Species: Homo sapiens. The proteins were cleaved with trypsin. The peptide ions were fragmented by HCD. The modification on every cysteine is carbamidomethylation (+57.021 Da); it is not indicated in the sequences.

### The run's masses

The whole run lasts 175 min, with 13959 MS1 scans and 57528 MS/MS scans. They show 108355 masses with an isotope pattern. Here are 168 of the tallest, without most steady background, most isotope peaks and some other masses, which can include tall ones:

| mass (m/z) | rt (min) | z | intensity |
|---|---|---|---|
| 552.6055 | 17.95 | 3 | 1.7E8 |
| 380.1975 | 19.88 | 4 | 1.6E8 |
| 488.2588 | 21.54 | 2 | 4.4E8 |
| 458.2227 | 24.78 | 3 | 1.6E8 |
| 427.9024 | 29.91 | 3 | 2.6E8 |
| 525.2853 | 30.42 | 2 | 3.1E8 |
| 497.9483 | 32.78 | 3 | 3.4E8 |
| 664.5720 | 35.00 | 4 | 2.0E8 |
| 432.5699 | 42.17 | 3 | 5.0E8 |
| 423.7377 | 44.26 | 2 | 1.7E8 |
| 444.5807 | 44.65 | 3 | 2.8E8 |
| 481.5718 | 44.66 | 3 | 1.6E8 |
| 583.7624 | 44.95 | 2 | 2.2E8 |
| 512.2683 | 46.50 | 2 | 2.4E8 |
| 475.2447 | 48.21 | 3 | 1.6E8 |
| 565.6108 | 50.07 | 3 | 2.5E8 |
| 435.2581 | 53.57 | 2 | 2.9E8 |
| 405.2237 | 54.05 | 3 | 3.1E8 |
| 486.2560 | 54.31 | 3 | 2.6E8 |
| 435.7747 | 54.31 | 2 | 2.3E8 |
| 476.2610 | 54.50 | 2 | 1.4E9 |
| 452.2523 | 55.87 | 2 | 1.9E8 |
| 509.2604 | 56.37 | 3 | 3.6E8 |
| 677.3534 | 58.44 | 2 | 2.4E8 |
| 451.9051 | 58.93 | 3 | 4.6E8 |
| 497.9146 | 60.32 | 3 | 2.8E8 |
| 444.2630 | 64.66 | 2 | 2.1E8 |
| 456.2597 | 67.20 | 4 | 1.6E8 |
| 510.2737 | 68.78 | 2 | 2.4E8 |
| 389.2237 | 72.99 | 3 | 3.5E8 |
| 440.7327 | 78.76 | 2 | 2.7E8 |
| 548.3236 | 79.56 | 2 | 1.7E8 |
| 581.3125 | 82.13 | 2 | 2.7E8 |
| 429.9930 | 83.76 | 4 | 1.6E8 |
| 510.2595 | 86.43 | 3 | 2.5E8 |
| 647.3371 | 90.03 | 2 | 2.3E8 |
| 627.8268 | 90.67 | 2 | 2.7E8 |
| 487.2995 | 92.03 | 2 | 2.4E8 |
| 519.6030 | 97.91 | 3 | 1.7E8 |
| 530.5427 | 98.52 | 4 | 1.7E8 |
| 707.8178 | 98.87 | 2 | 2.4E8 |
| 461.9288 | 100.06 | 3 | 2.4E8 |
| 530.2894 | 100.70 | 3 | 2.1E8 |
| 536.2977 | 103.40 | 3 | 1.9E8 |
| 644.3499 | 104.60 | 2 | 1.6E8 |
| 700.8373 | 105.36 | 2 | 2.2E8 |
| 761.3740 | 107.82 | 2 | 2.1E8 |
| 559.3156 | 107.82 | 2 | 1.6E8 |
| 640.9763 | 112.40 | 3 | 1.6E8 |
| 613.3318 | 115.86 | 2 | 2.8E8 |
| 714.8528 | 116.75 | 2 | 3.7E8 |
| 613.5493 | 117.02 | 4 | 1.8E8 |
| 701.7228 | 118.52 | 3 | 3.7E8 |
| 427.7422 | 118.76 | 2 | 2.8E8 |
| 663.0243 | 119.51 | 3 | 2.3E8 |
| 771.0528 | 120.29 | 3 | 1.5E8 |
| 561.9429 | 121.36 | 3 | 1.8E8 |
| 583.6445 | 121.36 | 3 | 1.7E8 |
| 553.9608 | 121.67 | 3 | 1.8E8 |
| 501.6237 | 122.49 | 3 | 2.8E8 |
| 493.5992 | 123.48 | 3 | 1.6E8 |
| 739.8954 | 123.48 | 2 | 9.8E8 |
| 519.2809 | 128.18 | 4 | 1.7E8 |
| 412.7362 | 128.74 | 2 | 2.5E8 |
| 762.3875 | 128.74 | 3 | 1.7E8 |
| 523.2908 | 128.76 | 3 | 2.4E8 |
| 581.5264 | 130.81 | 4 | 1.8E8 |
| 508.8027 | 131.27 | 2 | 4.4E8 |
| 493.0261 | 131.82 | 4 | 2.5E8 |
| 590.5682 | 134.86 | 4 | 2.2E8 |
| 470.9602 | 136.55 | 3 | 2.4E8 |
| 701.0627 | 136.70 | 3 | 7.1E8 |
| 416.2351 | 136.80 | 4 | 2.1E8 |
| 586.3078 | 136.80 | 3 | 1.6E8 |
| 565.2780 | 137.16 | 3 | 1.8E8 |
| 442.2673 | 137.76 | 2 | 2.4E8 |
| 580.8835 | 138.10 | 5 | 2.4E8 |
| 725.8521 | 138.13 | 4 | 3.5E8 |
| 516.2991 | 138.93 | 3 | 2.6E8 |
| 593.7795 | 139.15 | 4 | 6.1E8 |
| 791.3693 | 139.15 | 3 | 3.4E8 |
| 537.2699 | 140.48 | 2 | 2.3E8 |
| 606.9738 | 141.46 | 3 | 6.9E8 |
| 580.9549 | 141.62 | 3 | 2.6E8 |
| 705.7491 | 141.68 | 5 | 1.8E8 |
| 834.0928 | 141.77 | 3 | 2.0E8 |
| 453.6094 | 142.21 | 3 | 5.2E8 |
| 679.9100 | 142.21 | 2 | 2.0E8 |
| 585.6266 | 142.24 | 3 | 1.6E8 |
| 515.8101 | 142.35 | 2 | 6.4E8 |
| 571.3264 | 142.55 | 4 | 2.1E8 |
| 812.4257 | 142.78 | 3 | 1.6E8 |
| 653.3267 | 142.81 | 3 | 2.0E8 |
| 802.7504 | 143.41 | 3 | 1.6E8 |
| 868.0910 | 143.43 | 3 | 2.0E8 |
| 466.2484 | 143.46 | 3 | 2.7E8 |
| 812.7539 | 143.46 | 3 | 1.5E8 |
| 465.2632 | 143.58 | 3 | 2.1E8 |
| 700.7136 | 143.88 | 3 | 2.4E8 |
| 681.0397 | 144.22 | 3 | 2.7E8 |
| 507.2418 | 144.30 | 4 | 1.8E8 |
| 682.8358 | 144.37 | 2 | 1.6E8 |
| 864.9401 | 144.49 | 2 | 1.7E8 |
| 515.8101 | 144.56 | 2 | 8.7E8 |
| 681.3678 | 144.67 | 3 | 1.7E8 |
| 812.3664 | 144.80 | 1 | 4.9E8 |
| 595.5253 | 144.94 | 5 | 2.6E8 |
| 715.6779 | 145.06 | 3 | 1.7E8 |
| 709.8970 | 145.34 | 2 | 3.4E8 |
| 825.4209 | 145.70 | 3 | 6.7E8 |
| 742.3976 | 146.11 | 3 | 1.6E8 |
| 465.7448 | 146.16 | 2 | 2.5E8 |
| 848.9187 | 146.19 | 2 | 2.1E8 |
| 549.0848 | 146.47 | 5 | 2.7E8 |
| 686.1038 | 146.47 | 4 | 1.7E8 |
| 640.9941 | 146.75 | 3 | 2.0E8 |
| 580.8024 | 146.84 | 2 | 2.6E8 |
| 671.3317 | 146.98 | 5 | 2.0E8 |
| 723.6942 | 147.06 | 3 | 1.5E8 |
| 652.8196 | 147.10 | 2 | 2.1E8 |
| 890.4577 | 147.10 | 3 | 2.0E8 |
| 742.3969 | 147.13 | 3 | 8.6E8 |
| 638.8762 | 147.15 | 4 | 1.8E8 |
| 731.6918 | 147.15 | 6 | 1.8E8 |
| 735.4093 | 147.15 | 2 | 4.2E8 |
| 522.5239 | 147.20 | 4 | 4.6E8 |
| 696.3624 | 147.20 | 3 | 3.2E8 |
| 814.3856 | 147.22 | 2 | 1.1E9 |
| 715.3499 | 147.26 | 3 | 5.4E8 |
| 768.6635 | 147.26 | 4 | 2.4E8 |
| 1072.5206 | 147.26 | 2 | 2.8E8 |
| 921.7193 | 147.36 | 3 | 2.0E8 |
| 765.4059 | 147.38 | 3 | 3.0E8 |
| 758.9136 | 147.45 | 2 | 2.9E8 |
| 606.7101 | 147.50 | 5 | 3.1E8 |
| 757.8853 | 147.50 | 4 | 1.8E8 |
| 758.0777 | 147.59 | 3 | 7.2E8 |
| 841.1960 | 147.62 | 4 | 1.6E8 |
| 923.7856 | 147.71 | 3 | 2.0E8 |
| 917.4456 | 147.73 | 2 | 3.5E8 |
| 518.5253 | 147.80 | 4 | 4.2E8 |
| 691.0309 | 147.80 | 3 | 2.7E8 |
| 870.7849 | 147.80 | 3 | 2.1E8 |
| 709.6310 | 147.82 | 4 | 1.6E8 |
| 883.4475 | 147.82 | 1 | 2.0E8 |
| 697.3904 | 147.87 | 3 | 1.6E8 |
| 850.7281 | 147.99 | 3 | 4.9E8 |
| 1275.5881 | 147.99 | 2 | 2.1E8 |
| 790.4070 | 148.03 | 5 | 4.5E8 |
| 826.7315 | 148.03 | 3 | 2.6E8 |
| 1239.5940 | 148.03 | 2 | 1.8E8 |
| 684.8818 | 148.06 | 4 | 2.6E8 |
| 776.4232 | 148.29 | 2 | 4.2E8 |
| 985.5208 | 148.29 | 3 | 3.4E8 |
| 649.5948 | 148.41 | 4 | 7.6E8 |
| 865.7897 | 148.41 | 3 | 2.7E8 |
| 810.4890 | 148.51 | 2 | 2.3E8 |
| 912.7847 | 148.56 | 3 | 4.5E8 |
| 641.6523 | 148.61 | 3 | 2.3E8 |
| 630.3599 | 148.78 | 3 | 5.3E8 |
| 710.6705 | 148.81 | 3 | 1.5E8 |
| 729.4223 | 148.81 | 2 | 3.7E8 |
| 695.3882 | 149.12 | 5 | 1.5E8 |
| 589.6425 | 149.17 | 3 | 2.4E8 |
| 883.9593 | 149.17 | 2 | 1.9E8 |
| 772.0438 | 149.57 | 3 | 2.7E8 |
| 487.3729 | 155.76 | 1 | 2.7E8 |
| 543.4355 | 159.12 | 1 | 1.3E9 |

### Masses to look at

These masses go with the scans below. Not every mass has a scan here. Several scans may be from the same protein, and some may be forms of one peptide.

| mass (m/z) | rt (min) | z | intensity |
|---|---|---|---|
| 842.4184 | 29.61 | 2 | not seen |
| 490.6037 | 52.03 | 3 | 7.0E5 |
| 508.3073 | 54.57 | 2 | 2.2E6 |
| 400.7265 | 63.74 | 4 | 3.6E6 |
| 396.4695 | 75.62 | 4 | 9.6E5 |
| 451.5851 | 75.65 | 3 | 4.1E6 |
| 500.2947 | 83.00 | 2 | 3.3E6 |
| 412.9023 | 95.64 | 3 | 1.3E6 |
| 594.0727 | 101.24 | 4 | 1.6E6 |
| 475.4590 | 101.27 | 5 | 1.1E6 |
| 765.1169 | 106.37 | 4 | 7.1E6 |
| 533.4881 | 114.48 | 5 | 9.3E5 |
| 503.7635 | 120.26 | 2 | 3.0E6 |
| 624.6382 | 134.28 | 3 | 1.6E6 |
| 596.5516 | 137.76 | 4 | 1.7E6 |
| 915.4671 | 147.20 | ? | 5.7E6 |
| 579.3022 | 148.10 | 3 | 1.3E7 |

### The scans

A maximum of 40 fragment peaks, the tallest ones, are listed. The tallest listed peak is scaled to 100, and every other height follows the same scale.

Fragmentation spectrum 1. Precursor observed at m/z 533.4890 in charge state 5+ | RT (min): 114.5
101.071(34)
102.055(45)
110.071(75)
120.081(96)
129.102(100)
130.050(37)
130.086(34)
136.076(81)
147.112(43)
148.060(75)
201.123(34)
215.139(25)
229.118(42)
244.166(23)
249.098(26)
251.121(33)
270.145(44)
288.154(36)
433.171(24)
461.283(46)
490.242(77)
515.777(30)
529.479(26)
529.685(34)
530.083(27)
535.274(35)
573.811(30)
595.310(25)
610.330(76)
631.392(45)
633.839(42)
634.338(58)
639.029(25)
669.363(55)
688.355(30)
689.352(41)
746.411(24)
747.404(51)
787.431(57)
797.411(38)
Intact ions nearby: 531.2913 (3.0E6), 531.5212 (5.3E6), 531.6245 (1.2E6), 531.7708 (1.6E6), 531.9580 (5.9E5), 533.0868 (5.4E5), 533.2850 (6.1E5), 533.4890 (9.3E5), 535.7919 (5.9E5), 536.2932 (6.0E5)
Peptide: QEILENKDVVVQHVHFDGLGRTK via the M+2 peak
Probability correct: 90%
Other contenders: n/a
Interpreted peaks: 101.071 [a1], 102.055 [imm E], 110.071 [imm H], 120.081 [imm F], 129.102 [y1-H2O], 130.086 [y1-NH3], 147.112 [y1], 461.283 [y4], 515.777 [y9²⁺], 529.479 [prec-H2O⁵⁺], 529.685 [prec-NH3⁵⁺], 535.274 [b9²⁺], 595.310 [b5-H2O], 631.392 [y6], 633.839 [y11²⁺], 634.338 [b11²⁺], 689.352 [y12-NH3²⁺], 746.411 [y7], 747.404 [y13²⁺]

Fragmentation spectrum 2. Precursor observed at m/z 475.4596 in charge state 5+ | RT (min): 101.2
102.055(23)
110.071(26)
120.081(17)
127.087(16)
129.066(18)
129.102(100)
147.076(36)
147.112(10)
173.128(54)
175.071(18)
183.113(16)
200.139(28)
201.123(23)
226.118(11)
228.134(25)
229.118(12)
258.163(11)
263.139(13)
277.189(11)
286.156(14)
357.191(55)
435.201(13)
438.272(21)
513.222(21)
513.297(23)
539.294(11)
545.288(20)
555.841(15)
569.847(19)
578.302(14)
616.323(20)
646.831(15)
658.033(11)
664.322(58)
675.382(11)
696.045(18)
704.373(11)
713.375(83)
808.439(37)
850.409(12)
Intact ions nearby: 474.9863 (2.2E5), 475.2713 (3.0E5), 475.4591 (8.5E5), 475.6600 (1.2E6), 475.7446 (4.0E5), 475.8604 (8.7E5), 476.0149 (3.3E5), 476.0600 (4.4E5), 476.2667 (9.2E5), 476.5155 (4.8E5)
Peptide: SSLNLDKPLLHQDAKPALRPC
Probability correct: 90%
Other contenders: n/a
Interpreted peaks: 110.071 [imm H], 147.076 [a2], 175.071 [b2], 357.191 [y6²⁺], 539.294 [y14³⁺], 545.288 [y4], 578.302 [y10²⁺], 616.323 [y5], 646.831 [y11²⁺], 658.033 [y17³⁺], 696.045 [y18³⁺], 704.373 [PLLHQD internal], 713.375 [y6], 808.439 [y14²⁺]

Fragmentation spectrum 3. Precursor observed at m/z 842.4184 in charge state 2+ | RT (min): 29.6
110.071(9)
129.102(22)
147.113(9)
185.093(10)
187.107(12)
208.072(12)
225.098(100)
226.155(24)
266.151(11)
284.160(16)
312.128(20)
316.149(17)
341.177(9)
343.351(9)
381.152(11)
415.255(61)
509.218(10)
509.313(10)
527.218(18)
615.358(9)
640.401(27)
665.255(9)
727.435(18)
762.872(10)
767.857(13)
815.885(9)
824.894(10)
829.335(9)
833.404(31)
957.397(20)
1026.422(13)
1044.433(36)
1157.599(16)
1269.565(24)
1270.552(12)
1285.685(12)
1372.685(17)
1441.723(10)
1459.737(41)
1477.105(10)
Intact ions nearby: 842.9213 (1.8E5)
Peptide: SHSSQSSQQSPKPSVI
Probability correct: 99%
Other contenders: n/a
Interpreted peaks: 110.071 [imm H], 185.093 [SP internal], 187.107 [SV internal], 225.098 [b2], 226.155 [PK internal], 266.151 [PSV-H2O internal], 284.160 [PSV internal], 312.128 [b3], 381.152 [b4-H2O], 415.255 [y4], 509.218 [b5-H2O], 527.218 [b5], 640.401 [y6], 727.435 [y7], 767.857 [b15-H2O²⁺], 829.335 [b8], 833.404 [prec-H2O²⁺], 957.397 [b9], 1026.422 [b10-H2O], 1044.433 [b10], 1157.599 [y11], 1269.565 [b12], 1285.685 [y12], 1372.685 [y13], 1441.723 [y14-H2O], 1459.737 [y14]

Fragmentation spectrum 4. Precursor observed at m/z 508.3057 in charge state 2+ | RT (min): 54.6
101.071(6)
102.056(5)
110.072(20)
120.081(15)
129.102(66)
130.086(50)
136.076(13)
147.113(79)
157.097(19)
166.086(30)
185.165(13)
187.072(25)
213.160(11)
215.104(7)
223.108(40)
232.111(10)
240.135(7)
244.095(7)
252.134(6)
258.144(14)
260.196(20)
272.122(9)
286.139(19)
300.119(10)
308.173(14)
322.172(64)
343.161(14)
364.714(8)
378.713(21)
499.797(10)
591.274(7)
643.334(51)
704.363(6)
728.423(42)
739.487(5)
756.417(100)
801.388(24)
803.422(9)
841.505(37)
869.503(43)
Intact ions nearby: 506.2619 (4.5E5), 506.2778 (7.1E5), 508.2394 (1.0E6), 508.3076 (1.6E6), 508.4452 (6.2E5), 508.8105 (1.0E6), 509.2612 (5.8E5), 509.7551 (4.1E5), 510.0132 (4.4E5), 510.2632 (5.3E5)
Peptide: CVRVQLIK
Probability correct: 90%
Other contenders: n/a
Interpreted peaks: 101.071 [imm Q], 129.102 [y1-H2O], 130.086 [y1-NH3], 147.113 [y1], 232.111 [a2], 258.144 [b4²⁺], 260.196 [y2], 322.172 [b5²⁺], 378.713 [b6²⁺], 499.797 [prec-NH3²⁺], 643.334 [b5], 728.423 [a6], 739.487 [y6-NH3], 756.417 [b6], 841.505 [a7], 869.503 [b7]

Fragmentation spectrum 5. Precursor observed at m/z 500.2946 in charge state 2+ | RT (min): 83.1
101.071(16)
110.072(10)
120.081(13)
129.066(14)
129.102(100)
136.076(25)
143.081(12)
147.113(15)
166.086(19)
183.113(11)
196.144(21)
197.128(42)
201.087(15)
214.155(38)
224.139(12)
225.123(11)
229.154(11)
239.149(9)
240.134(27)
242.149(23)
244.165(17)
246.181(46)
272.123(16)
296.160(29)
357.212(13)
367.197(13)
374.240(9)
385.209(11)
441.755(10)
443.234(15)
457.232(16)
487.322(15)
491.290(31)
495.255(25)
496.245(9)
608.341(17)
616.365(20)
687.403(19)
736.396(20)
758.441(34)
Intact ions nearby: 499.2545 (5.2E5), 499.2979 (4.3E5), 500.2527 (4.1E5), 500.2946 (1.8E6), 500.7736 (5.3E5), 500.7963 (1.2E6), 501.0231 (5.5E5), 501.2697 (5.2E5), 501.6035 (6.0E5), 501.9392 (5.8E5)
Peptide: QLAAELQKV
Probability correct: 99%
Other contenders: n/a
Interpreted peaks: 101.071 [a1], 143.081 [AA internal], 201.087 [AE internal], 214.155 [a2], 224.139 [b2-H2O], 225.123 [b2-NH3], 229.154 [y2-NH3], 242.149 [b2], 244.165 [y4²⁺], 246.181 [y2], 272.123 [AAE internal], 296.160 [b3-NH3], 357.212 [y3-NH3], 367.197 [b4-NH3], 374.240 [y3], 385.209 [LAAE internal], 441.755 [b8²⁺], 487.322 [y4], 491.290 [prec-H2O²⁺], 495.255 [b5-H2O], 496.245 [b5-NH3], 608.341 [b6-H2O], 616.365 [y5], 687.403 [y6], 736.396 [b7-H2O], 758.441 [y7]

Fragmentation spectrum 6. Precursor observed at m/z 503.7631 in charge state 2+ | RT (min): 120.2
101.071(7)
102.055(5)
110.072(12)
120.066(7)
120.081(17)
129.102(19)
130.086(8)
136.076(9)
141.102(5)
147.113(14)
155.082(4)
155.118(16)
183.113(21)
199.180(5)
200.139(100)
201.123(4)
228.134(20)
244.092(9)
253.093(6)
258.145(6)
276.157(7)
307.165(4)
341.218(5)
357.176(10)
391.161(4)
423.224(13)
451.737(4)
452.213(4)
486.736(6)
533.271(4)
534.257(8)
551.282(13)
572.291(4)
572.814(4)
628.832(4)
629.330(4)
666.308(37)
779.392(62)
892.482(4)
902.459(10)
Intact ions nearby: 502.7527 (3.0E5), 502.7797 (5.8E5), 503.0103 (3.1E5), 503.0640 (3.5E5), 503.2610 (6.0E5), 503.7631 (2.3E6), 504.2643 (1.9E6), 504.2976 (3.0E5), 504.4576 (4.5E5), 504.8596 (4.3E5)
Peptide: NLLDQFEK
Probability correct: 99%
Other contenders: n/a
Interpreted peaks: 101.071 [imm Q], 102.055 [imm E], 120.081 [imm F], 129.102 [y1-H2O], 130.086 [y1-NH3], 147.113 [y1], 200.139 [a2], 228.134 [b2], 244.092 [DQ internal], 258.145 [y2-H2O], 276.157 [y2], 341.218 [b3], 357.176 [LDQ internal], 391.161 [DQF internal], 423.224 [y3], 533.271 [y4-H2O], 534.257 [y4-NH3], 551.282 [y4], 666.308 [y5], 779.392 [y6], 892.482 [y7]

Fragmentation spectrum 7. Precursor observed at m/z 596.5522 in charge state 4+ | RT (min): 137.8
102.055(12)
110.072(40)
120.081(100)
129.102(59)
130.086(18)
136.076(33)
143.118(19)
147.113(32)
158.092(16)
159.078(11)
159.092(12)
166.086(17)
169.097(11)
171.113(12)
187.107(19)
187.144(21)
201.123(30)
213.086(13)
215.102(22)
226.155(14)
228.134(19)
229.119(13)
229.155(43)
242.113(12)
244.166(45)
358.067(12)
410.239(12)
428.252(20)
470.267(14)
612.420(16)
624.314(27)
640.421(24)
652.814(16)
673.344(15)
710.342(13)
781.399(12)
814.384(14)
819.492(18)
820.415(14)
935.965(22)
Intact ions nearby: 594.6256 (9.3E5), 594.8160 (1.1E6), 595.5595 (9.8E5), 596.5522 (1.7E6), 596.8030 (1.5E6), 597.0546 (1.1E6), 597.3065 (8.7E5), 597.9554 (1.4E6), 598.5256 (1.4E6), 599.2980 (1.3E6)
Peptide: VDINAPDVDVHGPDWHLKMPK
Probability correct: 90%
Other contenders: n/a
Interpreted peaks: 110.072 [imm H], 129.102 [y1-H2O], 130.086 [y1-NH3], 147.113 [y1], 159.092 [imm W], 187.107 [a2], 215.102 [b2], 226.155 [y2-H2O], 244.166 [y2], 470.267 [y7²⁺], 624.314 [y16³⁺], 673.344 [y11²⁺], 935.965 [y16²⁺]

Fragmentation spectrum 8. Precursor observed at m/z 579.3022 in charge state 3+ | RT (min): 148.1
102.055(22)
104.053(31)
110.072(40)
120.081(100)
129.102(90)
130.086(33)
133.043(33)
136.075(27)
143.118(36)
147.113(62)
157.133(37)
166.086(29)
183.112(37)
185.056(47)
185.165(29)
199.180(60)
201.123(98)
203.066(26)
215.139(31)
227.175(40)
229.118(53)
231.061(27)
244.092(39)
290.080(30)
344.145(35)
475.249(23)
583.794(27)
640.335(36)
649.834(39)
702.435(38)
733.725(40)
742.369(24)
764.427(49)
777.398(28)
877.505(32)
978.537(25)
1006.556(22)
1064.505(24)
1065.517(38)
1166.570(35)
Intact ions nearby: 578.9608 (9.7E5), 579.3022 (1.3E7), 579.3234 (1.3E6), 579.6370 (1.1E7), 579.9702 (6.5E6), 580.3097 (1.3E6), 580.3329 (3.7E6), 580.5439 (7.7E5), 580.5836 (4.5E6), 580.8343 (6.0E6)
Peptide: DDIIICEIGDVFKAK
Probability correct: 99%
Other contenders: n/a
Interpreted peaks: 102.055 [imm E], 120.081 [imm F], 129.102 [y1-H2O], 130.086 [y1-NH3], 133.043 [imm C(cam)], 147.113 [y1], 201.123 [y2-NH3], 203.066 [a2], 231.061 [b2], 344.145 [b3], 583.794 [y10²⁺], 640.335 [y11²⁺], 764.427 [y7], 877.505 [y8], 1006.556 [y9], 1166.570 [y10]

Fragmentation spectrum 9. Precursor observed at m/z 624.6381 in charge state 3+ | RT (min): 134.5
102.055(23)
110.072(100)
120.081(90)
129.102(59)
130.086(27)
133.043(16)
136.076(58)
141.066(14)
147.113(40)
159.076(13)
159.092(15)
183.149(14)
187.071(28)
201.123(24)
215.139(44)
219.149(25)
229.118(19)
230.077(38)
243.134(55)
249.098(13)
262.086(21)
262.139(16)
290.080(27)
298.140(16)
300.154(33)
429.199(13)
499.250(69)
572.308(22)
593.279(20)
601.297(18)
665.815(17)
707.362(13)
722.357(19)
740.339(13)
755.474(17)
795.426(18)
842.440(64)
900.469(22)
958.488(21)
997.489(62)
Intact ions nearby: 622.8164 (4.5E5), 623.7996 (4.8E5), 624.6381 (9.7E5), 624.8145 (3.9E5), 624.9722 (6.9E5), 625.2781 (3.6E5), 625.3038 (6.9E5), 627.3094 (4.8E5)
Peptide: ADLELEGFPGHITTEDK
Probability correct: 99%
Other contenders: n/a
Interpreted peaks: 102.055 [imm E], 110.072 [imm H], 120.081 [imm F], 129.102 [y1-H2O], 130.086 [y1-NH3], 147.113 [y1], 159.076 [a2], 187.071 [b2], 201.123 [DL-CO internal], 215.139 [IT internal], 229.118 [DL internal], 243.134 [LE internal], 262.139 [y2], 300.154 [b3], 429.199 [b4], 499.250 [y9²⁺], 593.279 [y5], 601.297 [y11²⁺], 665.815 [y12²⁺], 722.357 [y13²⁺], 997.489 [y9]

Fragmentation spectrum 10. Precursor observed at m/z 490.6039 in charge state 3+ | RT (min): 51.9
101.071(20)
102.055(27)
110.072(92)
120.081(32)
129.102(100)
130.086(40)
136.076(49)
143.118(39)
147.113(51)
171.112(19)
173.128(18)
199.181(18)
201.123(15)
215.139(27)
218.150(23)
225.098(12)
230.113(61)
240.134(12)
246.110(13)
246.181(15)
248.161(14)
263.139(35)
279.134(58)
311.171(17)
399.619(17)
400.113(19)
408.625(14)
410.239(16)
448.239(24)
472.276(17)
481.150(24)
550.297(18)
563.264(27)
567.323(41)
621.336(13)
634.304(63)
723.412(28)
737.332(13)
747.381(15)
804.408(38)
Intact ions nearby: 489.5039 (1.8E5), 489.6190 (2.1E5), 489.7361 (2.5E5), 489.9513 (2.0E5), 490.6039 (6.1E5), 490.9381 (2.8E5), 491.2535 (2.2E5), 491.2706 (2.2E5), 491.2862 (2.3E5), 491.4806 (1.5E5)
Peptide: KQPGVGVGLADTEAK
Probability correct: 99%
Other contenders: n/a
Interpreted peaks: 101.071 [imm Q], 102.055 [imm E], 120.081 [b2-H2O²⁺], 129.102 [y1-H2O], 130.086 [y1-NH3], 147.113 [y1], 201.123 [y2-NH3], 218.150 [y2], 240.134 [b2-NH3], 311.171 [PGVG internal], 410.239 [b9-NH3²⁺], 448.239 [y4], 550.297 [b6-NH3], 563.264 [y5], 567.323 [b6], 634.304 [y6], 723.412 [b8], 747.381 [y7], 804.408 [y8]

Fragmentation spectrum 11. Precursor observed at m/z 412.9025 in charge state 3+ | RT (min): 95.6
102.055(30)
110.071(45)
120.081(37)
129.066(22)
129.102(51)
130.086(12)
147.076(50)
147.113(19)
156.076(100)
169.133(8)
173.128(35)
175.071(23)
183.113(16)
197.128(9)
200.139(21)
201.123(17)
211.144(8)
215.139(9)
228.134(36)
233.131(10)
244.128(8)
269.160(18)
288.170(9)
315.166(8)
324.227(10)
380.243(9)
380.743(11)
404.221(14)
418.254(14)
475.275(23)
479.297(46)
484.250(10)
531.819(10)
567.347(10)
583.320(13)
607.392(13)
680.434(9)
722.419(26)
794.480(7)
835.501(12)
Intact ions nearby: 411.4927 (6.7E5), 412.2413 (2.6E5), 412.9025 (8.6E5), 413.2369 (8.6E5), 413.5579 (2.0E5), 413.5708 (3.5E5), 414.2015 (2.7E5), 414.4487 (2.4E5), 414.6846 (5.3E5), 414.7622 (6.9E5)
Peptide: SSLNLDKPLLH
Probability correct: 99%
Other contenders: n/a
Interpreted peaks: 110.071 [imm H], 147.076 [a2], 156.076 [y1], 173.128 [SL-CO internal], 175.071 [b2], 183.113 [SL-H2O internal], 200.139 [LN-CO internal], 201.123 [SL internal], 211.144 [PL internal], 228.134 [LN internal], 244.128 [DK internal], 269.160 [y2], 315.166 [SLN internal], 324.227 [PLL internal], 418.254 [y7²⁺], 475.275 [y8²⁺], 479.297 [y4], 531.819 [y9²⁺], 607.392 [y5], 722.419 [y6], 835.501 [y7]

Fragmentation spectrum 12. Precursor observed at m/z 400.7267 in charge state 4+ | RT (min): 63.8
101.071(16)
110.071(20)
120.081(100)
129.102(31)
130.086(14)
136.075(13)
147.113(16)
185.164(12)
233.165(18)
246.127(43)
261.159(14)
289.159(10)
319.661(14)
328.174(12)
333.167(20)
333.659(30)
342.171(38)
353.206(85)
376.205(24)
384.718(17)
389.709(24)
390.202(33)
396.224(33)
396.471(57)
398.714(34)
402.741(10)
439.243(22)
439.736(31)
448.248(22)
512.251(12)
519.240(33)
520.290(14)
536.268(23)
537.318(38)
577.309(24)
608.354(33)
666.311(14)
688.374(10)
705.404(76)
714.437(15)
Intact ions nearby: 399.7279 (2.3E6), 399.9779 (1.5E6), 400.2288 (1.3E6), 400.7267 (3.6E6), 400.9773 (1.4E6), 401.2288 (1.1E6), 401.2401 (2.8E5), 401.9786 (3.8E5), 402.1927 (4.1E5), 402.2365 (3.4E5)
Peptide: QNRHFIVPASRFK
Probability correct: 99%
Other contenders: n/a
Interpreted peaks: 101.071 [a1], 110.071 [imm H], 120.081 [imm F], 129.102 [y1-H2O], 130.086 [y1-NH3], 147.113 [y1], 233.165 [FI-CO internal], 261.159 [FI internal], 333.167 [b5-H2O²⁺], 333.659 [b5-NH3²⁺], 342.171 [b5²⁺], 353.206 [y6²⁺], 389.709 [b6-H2O²⁺], 390.202 [b6-NH3²⁺], 396.224 [prec-H2O⁴⁺], 396.471 [prec-NH3⁴⁺], 398.714 [b6²⁺], 402.741 [y7²⁺], 439.243 [b7-H2O²⁺], 439.736 [b7-NH3²⁺], 448.248 [b7²⁺], 519.240 [b4-NH3], 520.290 [y4-NH3], 536.268 [b4], 537.318 [y4], 608.354 [y5], 666.311 [b5-NH3], 688.374 [y6-NH3], 705.404 [y6]

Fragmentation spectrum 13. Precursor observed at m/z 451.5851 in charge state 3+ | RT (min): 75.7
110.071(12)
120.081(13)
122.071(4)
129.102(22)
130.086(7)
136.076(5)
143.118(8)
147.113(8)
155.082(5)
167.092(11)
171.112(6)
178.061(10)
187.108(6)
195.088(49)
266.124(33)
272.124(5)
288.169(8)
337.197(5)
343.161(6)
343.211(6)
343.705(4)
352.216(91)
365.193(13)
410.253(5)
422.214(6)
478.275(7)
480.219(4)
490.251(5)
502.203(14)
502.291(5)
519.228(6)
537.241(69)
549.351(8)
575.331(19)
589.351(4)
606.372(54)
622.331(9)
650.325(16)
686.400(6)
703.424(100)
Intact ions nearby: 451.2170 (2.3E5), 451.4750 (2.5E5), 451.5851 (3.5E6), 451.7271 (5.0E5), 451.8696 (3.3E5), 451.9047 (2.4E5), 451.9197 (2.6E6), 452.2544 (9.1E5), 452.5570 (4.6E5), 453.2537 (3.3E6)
Peptide: GHAVGDIPGVRFK
Probability correct: 99%
Other contenders: n/a
Interpreted peaks: 110.071 [imm H], 120.081 [imm F], 129.102 [y1-H2O], 130.086 [y1-NH3], 143.118 [AV-CO internal], 147.113 [y1], 155.082 [PG internal], 167.092 [a2], 171.112 [AV internal], 195.088 [b2], 266.124 [b3], 272.124 [VGD internal], 337.197 [a4], 343.161 [AVGD internal], 343.705 [y6-NH3²⁺], 352.216 [y6²⁺], 365.193 [b4], 410.253 [PGVR internal], 422.214 [b5], 519.228 [b6-H2O], 537.241 [b6], 549.351 [y4], 606.372 [y5], 622.331 [a7], 650.325 [b7], 686.400 [y6-NH3], 703.424 [y6]

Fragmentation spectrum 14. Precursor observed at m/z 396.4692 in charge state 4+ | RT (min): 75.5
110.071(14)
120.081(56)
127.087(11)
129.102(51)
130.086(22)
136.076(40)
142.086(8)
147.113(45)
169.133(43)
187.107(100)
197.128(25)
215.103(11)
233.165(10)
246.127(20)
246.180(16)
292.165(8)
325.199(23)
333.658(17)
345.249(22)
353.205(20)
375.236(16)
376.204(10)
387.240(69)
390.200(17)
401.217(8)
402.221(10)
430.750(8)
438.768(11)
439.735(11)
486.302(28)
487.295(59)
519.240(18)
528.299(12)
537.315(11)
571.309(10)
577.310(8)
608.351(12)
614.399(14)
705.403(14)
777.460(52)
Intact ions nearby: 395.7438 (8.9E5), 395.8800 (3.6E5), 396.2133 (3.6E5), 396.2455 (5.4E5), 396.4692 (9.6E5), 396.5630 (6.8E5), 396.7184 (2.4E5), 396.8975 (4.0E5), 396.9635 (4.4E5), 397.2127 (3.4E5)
Against scan 12, this peptide measures about 17.03 Da lighter. Recurring here: scan 12's y1, y4, y5, y6 and y6²⁺. Shifted by that mass, divided by the ion's charge: that scan's b4 to 519.240, b5²⁺ to 333.658, b6²⁺ to 390.200, b7²⁺ to 439.735.
Peptide: [Gln->pyro-Glu]-QNRHFIVPASRFK
Probability correct: 99%
Other contenders: n/a
Interpreted peaks: 110.071 [imm H], 120.081 [imm F], 129.102 [y1-H2O], 130.086 [y1-NH3], 147.113 [y1], 333.658 [b5²⁺], 353.205 [y6²⁺], 390.200 [b6²⁺], 439.735 [b7²⁺], 519.240 [b4], 537.315 [y4], 608.351 [y5], 705.403 [y6]

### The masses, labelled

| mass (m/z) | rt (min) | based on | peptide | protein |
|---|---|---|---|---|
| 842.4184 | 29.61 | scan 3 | SHSSQSSQQSPKPSVI | PCLO |
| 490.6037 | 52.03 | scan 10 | KQPGVGVGLADTEAK | PCLO |
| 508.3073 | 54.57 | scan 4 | CVRVQLIK | RPS23 |
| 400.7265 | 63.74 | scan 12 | QNRHFIVPASRFK | CENPV |
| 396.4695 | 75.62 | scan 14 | [Gln->pyro-Glu]-QNRHFIVPASRFK | CENPV |
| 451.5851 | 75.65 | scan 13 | GHAVGDIPGVRFK | RPS23 |
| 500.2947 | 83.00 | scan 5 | QLAAELQKV | PCLO |
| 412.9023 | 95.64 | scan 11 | SSLNLDKPLLH | DLGAP2 |
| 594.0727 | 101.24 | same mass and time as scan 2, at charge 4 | SSLNLDKPLLHQDAKPALRPC | DLGAP2 |
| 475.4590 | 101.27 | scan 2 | SSLNLDKPLLHQDAKPALRPC | DLGAP2 |
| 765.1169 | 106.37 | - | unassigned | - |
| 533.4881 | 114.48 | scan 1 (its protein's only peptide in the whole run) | QEILENKDVVVQHVHFDGLGRTK via the M+2 peak | SAMM50 (rests on one peptide) |
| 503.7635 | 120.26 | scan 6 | NLLDQFEK | DLGAP2 (or a close relative) |
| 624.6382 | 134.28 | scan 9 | ADLELEGFPGHITTEDK | DLGAP2 |
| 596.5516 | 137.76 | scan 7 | VDINAPDVDVHGPDWHLKMPK | AHNAK |
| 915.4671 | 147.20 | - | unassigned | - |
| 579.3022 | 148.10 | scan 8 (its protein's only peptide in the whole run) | DDIIICEIGDVFKAK | SAMM50 (rests on one peptide) |

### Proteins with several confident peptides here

- Scans 1 and 8: 2 peptides of Sorting and assembly machinery component 50 homolog (SAMM50, Q9Y512). These scans cover residues 37-74 of its 469 residues.
- Scans 2, 6, 9 and 11: 4 peptides of Disks large-associated protein 2 (DLGAP2, Q9P1A6). These scans cover residues 190-197, 385-405 and 778-794 of its 1054 residues. 1 of the peptides could also come from a close relative.
- Scans 3, 5 and 10: 3 peptides of Protein piccolo (PCLO, Q9Y6V0). These scans cover residues 4623-4631, 4837-4852 and 4990-5004 of its 5142 residues.
- Scans 4 and 13: 2 peptides of Small ribosomal subunit protein uS12 (RPS23, P62266). These scans cover residues 69-76 and 109-121 of its 143 residues.